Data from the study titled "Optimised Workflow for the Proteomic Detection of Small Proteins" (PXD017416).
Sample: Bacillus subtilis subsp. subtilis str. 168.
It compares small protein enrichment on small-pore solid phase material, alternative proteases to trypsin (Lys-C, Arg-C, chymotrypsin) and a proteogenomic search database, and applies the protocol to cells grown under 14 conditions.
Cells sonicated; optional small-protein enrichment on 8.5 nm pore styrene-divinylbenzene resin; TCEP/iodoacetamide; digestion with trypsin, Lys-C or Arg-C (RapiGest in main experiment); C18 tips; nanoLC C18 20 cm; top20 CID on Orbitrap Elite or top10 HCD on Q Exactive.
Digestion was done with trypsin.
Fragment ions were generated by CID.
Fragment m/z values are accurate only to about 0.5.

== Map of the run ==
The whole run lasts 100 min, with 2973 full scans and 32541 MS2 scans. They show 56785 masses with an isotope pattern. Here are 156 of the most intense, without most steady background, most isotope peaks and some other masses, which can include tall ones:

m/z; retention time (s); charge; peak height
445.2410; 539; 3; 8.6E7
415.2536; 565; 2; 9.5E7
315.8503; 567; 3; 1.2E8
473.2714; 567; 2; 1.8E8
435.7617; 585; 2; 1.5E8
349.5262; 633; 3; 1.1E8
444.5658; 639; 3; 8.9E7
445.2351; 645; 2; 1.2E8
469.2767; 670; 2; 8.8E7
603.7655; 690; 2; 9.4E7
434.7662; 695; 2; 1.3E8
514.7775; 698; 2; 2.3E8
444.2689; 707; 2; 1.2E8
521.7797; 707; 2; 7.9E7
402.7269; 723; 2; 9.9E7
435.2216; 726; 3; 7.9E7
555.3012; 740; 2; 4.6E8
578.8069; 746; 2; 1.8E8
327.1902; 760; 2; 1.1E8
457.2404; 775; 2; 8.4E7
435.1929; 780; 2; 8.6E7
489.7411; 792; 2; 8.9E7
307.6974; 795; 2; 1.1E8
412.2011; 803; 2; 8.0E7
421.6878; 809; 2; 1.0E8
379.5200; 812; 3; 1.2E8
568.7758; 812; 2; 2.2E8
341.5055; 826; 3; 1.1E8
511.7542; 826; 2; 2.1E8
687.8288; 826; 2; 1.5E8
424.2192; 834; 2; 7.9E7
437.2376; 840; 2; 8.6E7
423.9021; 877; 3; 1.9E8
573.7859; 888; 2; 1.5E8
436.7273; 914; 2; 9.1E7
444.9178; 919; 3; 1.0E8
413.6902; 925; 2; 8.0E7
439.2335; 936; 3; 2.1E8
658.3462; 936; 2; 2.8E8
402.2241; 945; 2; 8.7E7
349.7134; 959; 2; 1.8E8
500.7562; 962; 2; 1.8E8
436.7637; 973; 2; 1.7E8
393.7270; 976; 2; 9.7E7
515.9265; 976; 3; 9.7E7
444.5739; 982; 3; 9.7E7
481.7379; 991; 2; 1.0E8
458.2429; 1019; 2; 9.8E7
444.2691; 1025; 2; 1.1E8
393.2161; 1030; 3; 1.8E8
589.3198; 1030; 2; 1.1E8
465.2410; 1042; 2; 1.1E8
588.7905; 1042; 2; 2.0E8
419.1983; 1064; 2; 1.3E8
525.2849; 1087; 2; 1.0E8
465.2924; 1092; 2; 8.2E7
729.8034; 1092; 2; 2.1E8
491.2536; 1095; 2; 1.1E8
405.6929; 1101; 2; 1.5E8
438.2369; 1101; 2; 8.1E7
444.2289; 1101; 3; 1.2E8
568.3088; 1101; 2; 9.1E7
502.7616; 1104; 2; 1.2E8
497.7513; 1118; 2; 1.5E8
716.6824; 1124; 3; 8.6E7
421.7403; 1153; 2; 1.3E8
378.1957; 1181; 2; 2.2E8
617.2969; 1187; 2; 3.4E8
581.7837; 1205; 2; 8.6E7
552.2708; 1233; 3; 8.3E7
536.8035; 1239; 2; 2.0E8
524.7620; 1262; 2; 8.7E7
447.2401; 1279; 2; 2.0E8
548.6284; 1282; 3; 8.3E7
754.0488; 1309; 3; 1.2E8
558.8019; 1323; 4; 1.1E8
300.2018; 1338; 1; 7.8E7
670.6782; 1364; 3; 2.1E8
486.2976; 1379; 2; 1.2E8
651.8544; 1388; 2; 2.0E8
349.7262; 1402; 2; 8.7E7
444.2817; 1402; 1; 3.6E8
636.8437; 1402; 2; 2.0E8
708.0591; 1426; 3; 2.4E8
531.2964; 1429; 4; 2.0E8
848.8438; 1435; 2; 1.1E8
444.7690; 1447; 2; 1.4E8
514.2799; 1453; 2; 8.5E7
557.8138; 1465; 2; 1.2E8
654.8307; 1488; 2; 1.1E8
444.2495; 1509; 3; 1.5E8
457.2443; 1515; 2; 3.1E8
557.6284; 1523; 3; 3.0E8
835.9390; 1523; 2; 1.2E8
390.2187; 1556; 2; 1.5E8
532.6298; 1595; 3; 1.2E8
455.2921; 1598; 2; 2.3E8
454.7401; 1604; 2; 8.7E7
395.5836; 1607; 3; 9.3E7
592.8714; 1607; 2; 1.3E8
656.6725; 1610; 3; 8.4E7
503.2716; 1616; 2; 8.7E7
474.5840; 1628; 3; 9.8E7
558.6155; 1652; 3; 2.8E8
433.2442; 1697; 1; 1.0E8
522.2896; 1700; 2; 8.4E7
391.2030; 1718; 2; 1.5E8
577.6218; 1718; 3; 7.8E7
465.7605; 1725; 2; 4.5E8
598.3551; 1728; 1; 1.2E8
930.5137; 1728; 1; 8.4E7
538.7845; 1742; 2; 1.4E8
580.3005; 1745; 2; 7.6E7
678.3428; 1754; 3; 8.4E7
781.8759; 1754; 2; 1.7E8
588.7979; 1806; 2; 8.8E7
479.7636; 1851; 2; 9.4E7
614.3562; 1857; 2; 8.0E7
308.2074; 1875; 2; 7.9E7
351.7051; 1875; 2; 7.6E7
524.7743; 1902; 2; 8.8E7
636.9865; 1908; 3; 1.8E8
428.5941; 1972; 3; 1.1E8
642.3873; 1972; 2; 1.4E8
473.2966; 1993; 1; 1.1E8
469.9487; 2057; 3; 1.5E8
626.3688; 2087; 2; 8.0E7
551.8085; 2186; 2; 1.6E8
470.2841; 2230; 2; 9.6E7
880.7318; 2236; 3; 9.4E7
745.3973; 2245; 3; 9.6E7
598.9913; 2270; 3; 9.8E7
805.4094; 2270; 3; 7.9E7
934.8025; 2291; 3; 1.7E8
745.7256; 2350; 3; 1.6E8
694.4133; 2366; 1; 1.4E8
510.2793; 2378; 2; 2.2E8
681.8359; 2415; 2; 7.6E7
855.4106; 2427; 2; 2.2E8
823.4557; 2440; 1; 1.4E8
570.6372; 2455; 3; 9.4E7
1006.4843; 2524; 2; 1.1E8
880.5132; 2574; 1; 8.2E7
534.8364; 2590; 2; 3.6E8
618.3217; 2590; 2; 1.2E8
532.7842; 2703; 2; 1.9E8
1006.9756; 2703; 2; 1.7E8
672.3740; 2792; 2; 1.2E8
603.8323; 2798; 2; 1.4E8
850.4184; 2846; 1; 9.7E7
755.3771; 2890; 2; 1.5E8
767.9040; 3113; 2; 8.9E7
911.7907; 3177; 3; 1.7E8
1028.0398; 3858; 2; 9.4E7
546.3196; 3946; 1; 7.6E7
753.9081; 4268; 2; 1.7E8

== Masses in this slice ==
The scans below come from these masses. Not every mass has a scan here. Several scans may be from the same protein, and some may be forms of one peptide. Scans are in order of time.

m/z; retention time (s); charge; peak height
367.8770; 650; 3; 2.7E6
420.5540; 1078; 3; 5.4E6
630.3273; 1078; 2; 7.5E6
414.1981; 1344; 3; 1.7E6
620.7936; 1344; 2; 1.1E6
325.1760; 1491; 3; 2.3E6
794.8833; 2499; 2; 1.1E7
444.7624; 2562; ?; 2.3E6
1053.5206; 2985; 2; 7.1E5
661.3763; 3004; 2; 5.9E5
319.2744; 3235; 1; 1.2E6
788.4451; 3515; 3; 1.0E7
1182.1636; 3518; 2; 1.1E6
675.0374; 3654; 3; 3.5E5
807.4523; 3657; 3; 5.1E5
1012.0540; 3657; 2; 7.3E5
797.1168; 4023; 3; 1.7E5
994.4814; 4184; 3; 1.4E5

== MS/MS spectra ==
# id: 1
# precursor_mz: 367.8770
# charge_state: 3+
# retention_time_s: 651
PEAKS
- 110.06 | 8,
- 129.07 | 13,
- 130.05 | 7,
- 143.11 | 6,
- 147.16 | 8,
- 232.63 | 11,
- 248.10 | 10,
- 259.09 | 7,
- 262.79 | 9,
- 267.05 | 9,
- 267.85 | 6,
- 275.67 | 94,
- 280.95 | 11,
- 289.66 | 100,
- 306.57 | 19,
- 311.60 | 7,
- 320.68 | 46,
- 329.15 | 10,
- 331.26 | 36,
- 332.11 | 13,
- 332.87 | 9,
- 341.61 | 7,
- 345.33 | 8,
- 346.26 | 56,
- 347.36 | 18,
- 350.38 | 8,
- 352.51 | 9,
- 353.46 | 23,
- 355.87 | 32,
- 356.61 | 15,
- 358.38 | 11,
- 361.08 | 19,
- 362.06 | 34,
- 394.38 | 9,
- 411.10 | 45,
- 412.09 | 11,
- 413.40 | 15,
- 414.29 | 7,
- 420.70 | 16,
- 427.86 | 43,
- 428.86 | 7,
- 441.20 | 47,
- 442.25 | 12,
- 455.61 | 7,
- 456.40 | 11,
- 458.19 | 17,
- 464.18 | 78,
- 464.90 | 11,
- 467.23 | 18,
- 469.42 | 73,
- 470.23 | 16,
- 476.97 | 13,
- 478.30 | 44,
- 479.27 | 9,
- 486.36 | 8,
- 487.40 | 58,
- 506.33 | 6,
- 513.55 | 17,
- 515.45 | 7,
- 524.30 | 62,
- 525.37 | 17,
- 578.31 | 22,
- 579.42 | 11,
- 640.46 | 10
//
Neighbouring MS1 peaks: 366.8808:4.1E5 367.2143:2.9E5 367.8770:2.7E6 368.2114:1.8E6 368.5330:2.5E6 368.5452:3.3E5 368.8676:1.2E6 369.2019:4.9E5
Peak assignments: {"y1 +K": 147.16, "y2 +T": 248.10, "y3 +Y": 411.10, "y4 +L": 524.30, "y4 2+": 262.79, "y5 2+ +H": 331.26, "y6 3+ +I": 259.09, "b4": 441.20, "b5 +H": 578.31, "b5 2+": 289.66, "b6 2+ +L": 346.26, "b7 2+ +Y": 427.86, "b8 2+ +T": 478.30, "y1-H2O": 129.07, "y4-H2O": 506.33, "parent-H2O 3+": 362.06, "immonium H": 110.06, "y3 iso1": 412.09, "b4 iso1": 442.25, "y4 iso1": 525.37, "b5 iso1": 579.42}
Hits:
- NRGIHLYTK - very high, 99%

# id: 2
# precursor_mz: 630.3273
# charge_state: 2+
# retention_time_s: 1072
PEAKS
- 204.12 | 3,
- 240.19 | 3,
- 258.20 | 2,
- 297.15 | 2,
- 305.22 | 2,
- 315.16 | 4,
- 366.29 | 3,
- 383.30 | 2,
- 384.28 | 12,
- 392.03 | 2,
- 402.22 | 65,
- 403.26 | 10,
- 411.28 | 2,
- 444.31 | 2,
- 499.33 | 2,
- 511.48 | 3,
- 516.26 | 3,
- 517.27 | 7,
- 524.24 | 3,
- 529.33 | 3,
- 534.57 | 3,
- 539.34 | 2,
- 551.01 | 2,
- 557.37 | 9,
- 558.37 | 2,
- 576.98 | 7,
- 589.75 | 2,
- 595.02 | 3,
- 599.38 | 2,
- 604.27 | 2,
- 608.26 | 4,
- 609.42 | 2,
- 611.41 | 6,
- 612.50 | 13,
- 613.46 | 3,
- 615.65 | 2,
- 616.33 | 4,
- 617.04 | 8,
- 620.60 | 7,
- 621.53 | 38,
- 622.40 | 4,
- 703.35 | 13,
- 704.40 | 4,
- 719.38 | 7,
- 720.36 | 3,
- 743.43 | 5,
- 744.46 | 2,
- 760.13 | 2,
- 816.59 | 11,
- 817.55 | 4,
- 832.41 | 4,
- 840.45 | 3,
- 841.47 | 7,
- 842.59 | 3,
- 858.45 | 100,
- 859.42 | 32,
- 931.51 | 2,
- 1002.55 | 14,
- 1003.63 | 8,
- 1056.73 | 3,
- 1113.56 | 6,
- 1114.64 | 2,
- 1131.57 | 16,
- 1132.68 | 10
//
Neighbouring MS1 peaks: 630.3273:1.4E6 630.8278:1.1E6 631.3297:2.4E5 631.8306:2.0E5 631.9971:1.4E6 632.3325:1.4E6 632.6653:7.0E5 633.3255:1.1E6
Peak assignments: {"y2 +GK": 204.12, "y3 +T": 305.22, "y4 +P": 402.22, "y5 +D": 517.27, "y7 +SV": 703.35, "y8 +I": 816.59, "y10 +GE": 1002.55, "y11 +E": 1131.57, "b2 +KE": 258.20, "b3 +G": 315.16, "b4 +E": 444.31, "b5 +I": 557.37, "b7 +SV": 743.43, "b8 +D": 858.45, "y4-H2O": 384.28, "y5-H2O": 499.33, "b2-H2O": 240.19, "b3-H2O": 297.15, "b5-H2O": 539.34, "b8-H2O": 840.45, "b8-NH3": 841.47, "a5": 529.33, "parent-H2O 2+": 621.53, "y4 iso1": 403.26, "b5 iso1": 558.37, "y7 iso1": 704.40, "b7 iso1": 744.46, "y8 iso1": 817.55, "b8-NH3 iso1": 842.59, "b8 iso1": 859.42, "y10 iso1": 1003.63, "y11 iso1": 1132.68}
Hits:
- KEGEISVDPTGK - very high, 99%

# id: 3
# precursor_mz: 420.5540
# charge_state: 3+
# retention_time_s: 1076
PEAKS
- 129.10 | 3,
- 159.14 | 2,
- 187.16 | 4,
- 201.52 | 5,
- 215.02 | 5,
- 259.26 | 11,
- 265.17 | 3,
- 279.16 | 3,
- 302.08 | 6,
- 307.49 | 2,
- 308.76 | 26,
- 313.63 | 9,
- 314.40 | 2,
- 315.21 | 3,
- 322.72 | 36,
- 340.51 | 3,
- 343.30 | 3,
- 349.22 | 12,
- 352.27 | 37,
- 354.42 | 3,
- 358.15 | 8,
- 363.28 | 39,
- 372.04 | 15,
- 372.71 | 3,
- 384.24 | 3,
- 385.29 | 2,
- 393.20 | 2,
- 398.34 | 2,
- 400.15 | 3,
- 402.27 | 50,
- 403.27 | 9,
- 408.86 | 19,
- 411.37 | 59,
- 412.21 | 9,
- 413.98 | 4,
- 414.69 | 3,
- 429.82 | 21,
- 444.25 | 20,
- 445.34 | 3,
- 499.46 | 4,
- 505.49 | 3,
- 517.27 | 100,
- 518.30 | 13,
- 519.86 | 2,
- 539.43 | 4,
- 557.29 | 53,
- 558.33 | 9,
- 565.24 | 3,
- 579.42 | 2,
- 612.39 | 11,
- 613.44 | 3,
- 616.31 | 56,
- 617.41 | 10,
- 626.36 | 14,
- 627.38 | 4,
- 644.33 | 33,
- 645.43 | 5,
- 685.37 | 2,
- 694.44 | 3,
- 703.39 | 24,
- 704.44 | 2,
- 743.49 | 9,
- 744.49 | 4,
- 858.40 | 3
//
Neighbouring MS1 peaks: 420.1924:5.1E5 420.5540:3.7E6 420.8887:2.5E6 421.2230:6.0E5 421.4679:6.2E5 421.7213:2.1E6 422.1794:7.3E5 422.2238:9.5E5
The same neutral mass as scan 2, in a different charge state and at about the same time. The peaks in common include scan 2's b3, b4, b7, b8, y4, y5 and y7.
Peak assignments: {"y4": 402.27, "y5 +D": 517.27, "y5 2+": 259.26, "y6 +V": 616.31, "y6 2+": 308.76, "y7 +S": 703.39, "y7 2+": 352.27, "y8 2+ +I": 408.86, "b3 +KEG": 315.21, "b4 +E": 444.25, "b5 2+ +I": 279.16, "b6 +S": 644.33, "b6 2+": 322.72, "b7 +V": 743.49, "b8 +D": 858.40, "b8 2+": 429.82, "y1-H2O": 129.10, "y2-NH3": 187.16, "y4-H2O": 384.24, "y7-H2O": 685.37, "b6-H2O": 626.36, "b6-H2O 2+": 313.63, "b7-H2O 2+": 363.28, "b5 or b11 2+": 557.29, "y4 iso1": 403.27, "b4 iso1": 445.34, "y5 iso1": 518.30, "y6 iso1": 617.41, "b6-H2O iso1": 627.38, "b6 iso1": 645.43, "y7 iso1": 704.44, "b7 iso1": 744.49}
Hits:
- KEGEISVDPTGK - very high, 99%

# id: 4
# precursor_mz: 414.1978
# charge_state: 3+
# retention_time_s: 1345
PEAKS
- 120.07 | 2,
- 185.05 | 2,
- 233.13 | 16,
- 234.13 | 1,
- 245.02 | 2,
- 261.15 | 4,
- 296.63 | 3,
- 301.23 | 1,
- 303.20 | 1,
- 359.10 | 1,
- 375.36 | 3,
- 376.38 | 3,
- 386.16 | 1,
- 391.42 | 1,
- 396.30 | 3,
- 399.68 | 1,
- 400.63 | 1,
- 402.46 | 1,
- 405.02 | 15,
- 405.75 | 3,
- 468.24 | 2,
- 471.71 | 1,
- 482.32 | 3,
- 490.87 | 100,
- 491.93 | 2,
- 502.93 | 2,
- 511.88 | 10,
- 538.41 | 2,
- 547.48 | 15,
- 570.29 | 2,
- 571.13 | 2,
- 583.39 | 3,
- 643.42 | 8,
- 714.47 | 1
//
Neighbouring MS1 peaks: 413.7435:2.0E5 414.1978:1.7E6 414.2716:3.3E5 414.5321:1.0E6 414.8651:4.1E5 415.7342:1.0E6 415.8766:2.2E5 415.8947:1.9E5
Peak assignments: {"y4 2+": 296.63, "y7 2+ +C[+57.0215]LD": 490.87, "y8 2+ +I": 547.48, "b2 +FI": 261.15, "b6 2+": 405.02, "b6-H2O 2+": 396.30, "a2": 233.13}
Hits:
- FIC[+57.0215]LDC[+57.0215]ERK - very high, 98%

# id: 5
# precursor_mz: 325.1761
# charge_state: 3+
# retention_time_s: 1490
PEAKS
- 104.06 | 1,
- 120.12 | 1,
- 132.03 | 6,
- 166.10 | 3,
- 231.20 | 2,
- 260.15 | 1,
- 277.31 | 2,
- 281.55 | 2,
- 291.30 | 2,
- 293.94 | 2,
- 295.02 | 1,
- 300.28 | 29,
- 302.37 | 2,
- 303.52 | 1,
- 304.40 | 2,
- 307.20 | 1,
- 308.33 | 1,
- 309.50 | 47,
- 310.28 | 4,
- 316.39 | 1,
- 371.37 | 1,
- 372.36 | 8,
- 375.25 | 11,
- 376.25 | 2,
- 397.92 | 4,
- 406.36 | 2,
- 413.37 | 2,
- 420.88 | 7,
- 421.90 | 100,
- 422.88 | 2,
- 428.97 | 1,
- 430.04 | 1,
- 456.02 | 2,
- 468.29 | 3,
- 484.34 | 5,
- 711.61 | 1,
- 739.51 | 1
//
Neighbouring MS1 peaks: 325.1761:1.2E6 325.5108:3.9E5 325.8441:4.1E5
Peak assignments: none made
Hits: unknown

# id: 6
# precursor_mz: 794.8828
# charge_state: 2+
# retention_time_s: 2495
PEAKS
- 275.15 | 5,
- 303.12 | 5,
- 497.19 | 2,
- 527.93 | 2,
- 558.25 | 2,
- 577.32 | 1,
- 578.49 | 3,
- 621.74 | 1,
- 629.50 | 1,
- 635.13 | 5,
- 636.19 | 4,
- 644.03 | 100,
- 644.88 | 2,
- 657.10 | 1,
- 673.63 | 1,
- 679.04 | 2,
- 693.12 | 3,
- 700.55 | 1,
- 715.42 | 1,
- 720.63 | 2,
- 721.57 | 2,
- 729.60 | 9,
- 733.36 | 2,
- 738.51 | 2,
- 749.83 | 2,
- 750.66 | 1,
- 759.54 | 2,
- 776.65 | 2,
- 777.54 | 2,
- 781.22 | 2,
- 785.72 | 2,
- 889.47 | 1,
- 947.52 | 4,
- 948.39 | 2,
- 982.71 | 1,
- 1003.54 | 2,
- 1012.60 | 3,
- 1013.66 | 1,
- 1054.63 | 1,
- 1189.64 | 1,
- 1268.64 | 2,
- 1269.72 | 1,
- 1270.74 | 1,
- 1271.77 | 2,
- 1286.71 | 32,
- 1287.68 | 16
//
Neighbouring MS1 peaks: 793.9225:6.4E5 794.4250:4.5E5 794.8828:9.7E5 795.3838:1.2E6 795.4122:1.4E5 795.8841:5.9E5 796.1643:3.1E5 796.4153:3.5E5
Peak assignments: none made
Hits: no confident match

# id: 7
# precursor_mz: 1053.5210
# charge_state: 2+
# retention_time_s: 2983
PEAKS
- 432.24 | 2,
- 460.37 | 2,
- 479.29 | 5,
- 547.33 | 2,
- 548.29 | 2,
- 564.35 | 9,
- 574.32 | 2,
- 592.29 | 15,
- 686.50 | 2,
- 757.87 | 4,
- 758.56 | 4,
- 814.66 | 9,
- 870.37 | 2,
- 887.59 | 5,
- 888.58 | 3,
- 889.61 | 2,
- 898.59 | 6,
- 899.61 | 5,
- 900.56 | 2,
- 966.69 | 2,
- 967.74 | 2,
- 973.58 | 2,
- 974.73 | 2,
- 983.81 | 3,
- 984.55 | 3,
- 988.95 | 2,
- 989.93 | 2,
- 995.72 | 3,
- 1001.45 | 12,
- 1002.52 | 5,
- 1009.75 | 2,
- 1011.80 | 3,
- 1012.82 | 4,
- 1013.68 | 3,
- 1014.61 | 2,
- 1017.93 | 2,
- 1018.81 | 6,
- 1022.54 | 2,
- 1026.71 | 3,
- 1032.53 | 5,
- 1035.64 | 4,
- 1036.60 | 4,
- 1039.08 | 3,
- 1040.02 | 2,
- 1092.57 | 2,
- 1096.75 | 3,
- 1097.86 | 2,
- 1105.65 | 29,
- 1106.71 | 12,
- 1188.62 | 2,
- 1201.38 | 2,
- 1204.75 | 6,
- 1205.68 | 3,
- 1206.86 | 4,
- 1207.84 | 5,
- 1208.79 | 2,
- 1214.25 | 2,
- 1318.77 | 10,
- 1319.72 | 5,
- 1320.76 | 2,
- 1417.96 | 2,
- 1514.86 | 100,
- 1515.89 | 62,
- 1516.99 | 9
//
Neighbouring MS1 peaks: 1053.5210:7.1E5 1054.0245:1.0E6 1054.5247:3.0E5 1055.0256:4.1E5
Peak assignments: {"y4": 460.37, "y8": 887.59, "y10 +SM": 1105.65, "y11 +V": 1204.75, "y12 +N": 1318.77, "y13 +V": 1417.96, "y14 +P": 1514.86, "y15 2+ +I": 814.66, "b4": 479.29, "b5 +I": 592.29, "b9": 1001.45, "b5-H2O": 574.32, "b9-NH3": 984.55, "a5": 564.35, "y8 iso1": 888.58, "b9 iso1": 1002.52, "y10 iso1": 1106.71, "y11 iso1": 1205.68, "y12 iso1": 1319.72, "y14 iso1": 1515.89}
Hits:
- YAEDIPVNVSMNEAIELAK - very high, 99%

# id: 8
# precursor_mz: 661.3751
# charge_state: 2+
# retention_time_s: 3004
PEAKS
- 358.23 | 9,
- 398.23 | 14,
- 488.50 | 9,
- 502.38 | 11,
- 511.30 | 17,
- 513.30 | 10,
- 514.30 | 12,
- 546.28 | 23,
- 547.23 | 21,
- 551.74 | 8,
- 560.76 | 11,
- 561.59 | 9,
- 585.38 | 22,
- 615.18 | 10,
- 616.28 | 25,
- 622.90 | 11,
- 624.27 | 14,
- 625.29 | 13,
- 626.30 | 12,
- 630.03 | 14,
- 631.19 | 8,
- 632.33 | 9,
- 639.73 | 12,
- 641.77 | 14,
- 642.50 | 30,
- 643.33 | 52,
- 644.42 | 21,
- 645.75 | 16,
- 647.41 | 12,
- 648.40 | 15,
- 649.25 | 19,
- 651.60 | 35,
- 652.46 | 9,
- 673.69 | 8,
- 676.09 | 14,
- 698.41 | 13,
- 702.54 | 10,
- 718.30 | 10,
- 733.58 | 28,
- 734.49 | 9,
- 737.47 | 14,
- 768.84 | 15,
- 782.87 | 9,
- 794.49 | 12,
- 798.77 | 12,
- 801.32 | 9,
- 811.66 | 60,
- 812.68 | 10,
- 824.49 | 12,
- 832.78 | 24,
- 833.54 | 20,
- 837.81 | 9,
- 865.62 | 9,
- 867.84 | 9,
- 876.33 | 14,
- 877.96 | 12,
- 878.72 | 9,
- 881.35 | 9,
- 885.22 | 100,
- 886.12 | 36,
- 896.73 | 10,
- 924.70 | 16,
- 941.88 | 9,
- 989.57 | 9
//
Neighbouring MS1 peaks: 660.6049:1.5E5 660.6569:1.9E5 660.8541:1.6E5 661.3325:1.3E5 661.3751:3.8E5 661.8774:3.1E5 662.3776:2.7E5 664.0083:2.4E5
Peak assignments: {"y4": 358.23, "y7 +GAV": 585.38, "y8 +L": 698.41, "y9 +L": 811.66, "y10 +I": 924.70, "b4": 398.23, "b5 +I": 511.30, "b7 +LL": 737.47, "b8 +G": 794.49, "b9 +A": 865.62, "y9 iso1": 812.68}
Hits:
- [+26.0157]-NADAILLGAVGGPK - high, 85%
- something unlisted - very low, 15%

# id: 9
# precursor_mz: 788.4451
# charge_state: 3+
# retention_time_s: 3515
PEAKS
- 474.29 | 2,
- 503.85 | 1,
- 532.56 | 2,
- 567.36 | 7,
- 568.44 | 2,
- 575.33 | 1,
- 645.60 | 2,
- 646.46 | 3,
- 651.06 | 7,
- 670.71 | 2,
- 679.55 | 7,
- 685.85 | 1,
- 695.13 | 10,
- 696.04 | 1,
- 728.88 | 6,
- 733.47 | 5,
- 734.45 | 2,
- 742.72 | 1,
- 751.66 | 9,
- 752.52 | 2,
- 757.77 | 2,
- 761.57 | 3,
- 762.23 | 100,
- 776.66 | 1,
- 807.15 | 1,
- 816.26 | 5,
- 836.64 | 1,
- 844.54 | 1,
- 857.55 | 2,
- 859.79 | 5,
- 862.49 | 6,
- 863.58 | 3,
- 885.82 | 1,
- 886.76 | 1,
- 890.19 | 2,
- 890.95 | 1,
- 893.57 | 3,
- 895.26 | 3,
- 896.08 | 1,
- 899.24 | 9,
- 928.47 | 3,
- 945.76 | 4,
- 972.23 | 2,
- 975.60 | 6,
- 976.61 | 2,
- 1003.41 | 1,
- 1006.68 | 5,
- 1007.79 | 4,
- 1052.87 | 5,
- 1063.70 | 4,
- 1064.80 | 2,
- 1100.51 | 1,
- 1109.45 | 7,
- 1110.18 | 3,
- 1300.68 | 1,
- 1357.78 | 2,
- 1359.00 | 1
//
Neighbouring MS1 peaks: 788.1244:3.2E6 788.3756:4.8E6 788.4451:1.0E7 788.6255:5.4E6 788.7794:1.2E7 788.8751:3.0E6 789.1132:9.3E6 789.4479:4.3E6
Peak assignments: {"y7": 733.47, "y8 +E": 862.49, "y9 +L": 975.60, "y12 2+ +PEV": 651.06, "y13 +G": 1357.78, "y13 2+": 679.55, "y18 2+": 899.24, "b5": 567.36, "b9": 893.57, "b10 +I": 1006.68, "b11 +G": 1063.70, "b11 2+": 532.56, "b13 2+ +PE": 645.60, "b14 2+ +V": 695.13, "b15 2+ +L": 751.66, "b16 2+ +E": 816.26, "b18 2+ +SA": 895.26, "b19 2+ +T": 945.76, "b5 iso1": 568.44, "y7 iso1": 734.45, "y8 iso1": 863.58, "y9 iso1": 976.61, "b10 iso1": 1007.79, "b11 iso1": 1064.80}
Hits:
- RIALLPGDGIGPEVLESATDVLK - very high, 99%

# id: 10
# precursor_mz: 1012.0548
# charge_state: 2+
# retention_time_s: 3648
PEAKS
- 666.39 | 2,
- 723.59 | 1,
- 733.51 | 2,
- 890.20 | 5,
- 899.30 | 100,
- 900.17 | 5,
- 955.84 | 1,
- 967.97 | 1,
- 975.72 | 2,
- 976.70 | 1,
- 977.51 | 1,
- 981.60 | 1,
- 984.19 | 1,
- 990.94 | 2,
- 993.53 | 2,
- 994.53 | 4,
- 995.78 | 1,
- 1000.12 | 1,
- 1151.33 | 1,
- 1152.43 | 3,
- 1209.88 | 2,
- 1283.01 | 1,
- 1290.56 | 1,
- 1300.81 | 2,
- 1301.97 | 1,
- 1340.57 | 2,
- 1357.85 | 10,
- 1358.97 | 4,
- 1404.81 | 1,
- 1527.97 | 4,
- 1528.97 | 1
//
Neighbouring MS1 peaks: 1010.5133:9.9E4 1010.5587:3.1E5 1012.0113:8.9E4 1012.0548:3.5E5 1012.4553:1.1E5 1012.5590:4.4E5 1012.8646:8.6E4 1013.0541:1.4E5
Against scan 9, this peptide measures about 340.22 Da lighter. The peaks in common include that scan's y7, y13 and y18 2+. Moved by the same mass: scan 9's b10 to 666.39 (b7 here).
Peak assignments: {"y7": 733.51, "y12": 1300.81, "y13 +G": 1357.85, "y15 +GI": 1527.97, "y18 2+ +PGD": 899.30, "b7": 666.39, "y18-H2O 2+": 890.20, "y12 iso1": 1301.97, "y13 iso1": 1358.97, "y15 iso1": 1528.97}
Hits:
- LLPGDGIGPEVLESATDVLK - high, 90%

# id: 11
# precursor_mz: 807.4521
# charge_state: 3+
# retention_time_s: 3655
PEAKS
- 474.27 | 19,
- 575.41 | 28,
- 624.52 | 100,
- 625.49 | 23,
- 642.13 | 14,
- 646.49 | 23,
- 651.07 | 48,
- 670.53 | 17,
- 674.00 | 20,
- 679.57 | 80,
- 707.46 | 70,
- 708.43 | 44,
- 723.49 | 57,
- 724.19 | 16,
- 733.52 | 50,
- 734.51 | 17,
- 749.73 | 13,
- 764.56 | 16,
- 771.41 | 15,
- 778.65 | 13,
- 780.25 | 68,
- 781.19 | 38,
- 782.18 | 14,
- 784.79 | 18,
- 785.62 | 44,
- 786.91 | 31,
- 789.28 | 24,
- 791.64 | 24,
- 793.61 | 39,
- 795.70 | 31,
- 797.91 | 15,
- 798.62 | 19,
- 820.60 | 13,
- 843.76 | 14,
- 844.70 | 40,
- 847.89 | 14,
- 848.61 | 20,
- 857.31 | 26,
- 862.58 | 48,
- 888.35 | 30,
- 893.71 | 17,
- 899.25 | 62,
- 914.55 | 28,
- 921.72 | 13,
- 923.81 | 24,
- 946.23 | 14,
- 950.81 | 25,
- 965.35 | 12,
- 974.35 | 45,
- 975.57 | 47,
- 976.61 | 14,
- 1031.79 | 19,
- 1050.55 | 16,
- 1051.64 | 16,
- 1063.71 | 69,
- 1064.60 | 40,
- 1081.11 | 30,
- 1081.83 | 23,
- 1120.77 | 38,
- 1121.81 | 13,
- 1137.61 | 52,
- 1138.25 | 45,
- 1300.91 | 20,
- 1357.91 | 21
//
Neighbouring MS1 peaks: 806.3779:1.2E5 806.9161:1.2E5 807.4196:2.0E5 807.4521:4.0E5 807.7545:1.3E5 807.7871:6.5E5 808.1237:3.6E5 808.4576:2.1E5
Peak assignments: {"y4": 474.27, "y5 +T": 575.41, "y6 +A": 646.49, "y7 +S": 733.52, "y8 +E": 862.58, "y9 +L": 975.57, "y12 +PEV": 1300.91, "y12 2+": 651.07, "y13 +G": 1357.91, "y13 2+": 679.57, "y15 2+ +GI": 764.56, "y18 2+ +PGD": 899.25, "b5": 624.52, "b7 +PG": 778.65, "b8 +D": 893.71, "b10 +GI": 1063.71, "b11 +G": 1120.77, "b13 2+ +PE": 674.00, "b14 2+ +V": 723.49, "b15 2+ +L": 780.25, "b16 2+ +E": 844.70, "b17 2+ +S": 888.35, "b18 2+ +A": 923.81, "b19 2+ +T": 974.35, "b20 2+ +D": 1031.79, "b21 2+ +V": 1081.11, "b22 2+ +L": 1137.61, "y12-H2O 2+": 642.13, "b18-H2O 2+": 914.55, "b19-H2O 2+": 965.35, "b5 iso1": 625.49, "y7 iso1": 734.51, "y9 iso1": 976.61, "b10 iso1": 1064.60, "b11 iso1": 1121.81}
Hits:
- [+57.0215]-RIALLPGDGIGPEVLESATDVLK - low, 45%
- something unlisted - low, 55%

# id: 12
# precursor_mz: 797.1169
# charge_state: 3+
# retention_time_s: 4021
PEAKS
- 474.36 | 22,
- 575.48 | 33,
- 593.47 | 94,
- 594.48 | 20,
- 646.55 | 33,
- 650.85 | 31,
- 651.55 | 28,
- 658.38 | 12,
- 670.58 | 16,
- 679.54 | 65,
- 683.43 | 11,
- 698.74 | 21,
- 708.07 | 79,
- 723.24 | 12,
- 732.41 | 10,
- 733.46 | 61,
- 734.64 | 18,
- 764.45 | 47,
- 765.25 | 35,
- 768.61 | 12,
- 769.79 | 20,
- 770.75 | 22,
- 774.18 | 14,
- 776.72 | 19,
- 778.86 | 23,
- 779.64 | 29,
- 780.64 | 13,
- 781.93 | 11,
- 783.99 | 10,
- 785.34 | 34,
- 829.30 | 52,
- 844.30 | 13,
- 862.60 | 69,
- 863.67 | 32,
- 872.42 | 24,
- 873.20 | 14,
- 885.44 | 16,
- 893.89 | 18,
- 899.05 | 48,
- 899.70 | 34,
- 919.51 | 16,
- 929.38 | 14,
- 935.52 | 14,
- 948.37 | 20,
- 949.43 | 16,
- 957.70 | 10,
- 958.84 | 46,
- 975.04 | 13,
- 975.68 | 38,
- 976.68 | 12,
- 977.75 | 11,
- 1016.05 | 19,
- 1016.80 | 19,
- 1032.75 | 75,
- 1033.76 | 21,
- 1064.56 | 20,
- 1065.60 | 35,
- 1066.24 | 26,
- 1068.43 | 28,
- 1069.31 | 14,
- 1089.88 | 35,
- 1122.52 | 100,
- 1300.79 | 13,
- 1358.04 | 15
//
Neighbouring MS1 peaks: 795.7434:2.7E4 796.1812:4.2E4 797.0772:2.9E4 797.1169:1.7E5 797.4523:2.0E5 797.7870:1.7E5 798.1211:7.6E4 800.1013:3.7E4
Compared with scan 9, this peptide measures about 26.02 Da heavier. Recurring here: scan 9's y7, y9, y12 2+, y13 2+ and y18 2+. Moved by the same mass, divided by the ion's charge: scan 9's b5 to 593.47, b10 to 1032.75, b11 to 1089.88, b13 2+ to 658.38, b14 2+ to 708.07.
Peak assignments: {"y4": 474.36, "y5 +T": 575.48, "y6 +A": 646.55, "y7 +S": 733.46, "y9 +LE": 975.68, "y12 +PEV": 1300.79, "y12 2+": 650.85, "y13 2+ +G": 679.54, "y18 2+": 899.05, "b5": 593.47, "b10": 1032.75, "b11 +G": 1089.88, "b13 2+ +PE": 658.38, "b14 2+ +V": 708.07, "b16 2+ +LE": 829.30, "b19 2+ +SAT": 958.84, "b20 2+ +D": 1016.05, "b21 2+ +V": 1065.60, "b22 2+ +L": 1122.52, "y15 2+ or b15 2+": 764.45, "y8 or b8": 862.60, "b5 iso1": 594.48, "y7 iso1": 734.64, "y9 iso1": 976.68, "b10 iso1": 1033.76}
Hits:
- [+26.0157]-RIALLPGDGIGPEVLESATDVLK - low, 50%
- something unlisted - low, 50%

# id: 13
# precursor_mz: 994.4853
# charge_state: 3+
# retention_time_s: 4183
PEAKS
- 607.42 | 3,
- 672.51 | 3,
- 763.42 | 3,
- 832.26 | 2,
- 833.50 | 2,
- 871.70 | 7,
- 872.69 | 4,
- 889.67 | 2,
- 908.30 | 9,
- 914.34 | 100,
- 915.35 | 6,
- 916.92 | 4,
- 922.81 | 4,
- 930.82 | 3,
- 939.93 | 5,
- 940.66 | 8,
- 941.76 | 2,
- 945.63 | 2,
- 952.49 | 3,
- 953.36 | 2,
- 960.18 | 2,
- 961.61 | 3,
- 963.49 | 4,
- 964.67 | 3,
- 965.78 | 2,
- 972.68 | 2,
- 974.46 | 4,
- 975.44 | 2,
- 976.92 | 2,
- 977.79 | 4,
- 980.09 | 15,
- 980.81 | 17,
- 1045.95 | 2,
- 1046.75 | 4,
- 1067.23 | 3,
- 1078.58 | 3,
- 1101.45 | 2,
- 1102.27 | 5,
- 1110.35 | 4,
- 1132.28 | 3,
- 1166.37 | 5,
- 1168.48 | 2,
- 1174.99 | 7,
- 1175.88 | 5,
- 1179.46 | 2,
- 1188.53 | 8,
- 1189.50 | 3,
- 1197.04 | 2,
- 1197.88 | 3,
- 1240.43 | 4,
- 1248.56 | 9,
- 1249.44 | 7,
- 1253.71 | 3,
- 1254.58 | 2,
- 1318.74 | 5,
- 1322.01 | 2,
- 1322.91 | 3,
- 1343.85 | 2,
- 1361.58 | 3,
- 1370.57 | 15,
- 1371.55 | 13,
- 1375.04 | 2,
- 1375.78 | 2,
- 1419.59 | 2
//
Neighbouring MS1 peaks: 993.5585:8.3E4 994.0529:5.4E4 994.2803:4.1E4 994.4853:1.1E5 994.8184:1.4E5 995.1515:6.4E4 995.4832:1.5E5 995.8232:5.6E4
Peak assignments: {"y5": 607.42, "y8 +QLD": 963.49, "y9 +D": 1078.58, "y21 2+": 1248.56, "y23 2+ +PF": 1370.57, "b6": 763.42, "y17-H2O 2+ or y17-NH3 2+": 980.81, "y8 iso1": 964.67}
Hits:
- [+26.0157]-TDPFFEQLVHGVLEHQDQLDEMISK - high, 85%
- something unlisted - very low, 15%

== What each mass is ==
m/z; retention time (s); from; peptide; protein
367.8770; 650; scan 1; NRGIHLYTK; csfB
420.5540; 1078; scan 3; KEGEISVDPTGK; ylxR
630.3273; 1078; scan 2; KEGEISVDPTGK; ylxR
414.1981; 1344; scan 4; FIC[+57.0215]LDC[+57.0215]ERK; csfB
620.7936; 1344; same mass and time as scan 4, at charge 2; FIC[+57.0215]LDC[+57.0215]ERK; csfB
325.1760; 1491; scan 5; unassigned; -
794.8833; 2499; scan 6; unassigned; -
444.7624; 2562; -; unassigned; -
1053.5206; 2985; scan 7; YAEDIPVNVSMNEAIELAK; nusB
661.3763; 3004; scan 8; [+26.0157]-NADAILLGAVGGPK; leuB
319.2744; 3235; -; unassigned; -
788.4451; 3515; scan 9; RIALLPGDGIGPEVLESATDVLK; leuB
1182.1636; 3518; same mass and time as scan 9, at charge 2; RIALLPGDGIGPEVLESATDVLK; leuB
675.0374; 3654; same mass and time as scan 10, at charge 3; LLPGDGIGPEVLESATDVLK; leuB
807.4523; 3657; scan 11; [+57.0215]-RIALLPGDGIGPEVLESATDVLK (only a guess); leuB, if the peptide is right
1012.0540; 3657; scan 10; LLPGDGIGPEVLESATDVLK; leuB
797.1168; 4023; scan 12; [+26.0157]-RIALLPGDGIGPEVLESATDVLK (uncertain); leuB, if the peptide is right
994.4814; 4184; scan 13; [+26.0157]-TDPFFEQLVHGVLEHQDQLDEMISK; nusB

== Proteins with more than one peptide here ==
- Scans 1 and 4: 2 peptides of Anti-sigma-G factor Gin (csfB, P37534). These scans cover residues 19-36 of its 64 residues.
- Scans 7 and 13: 2 peptides of Transcription antitermination protein NusB (nusB, P54520). These scans cover residues 37-61 and 88-106 of its 131 residues.
- Scans 8, 9 and 10: 3 peptides of 3-isopropylmalate dehydrogenase (leuB, P05645). These scans cover residues 4-26 and 65-78 of its 365 residues. Scans 11 and 12 may belong here too.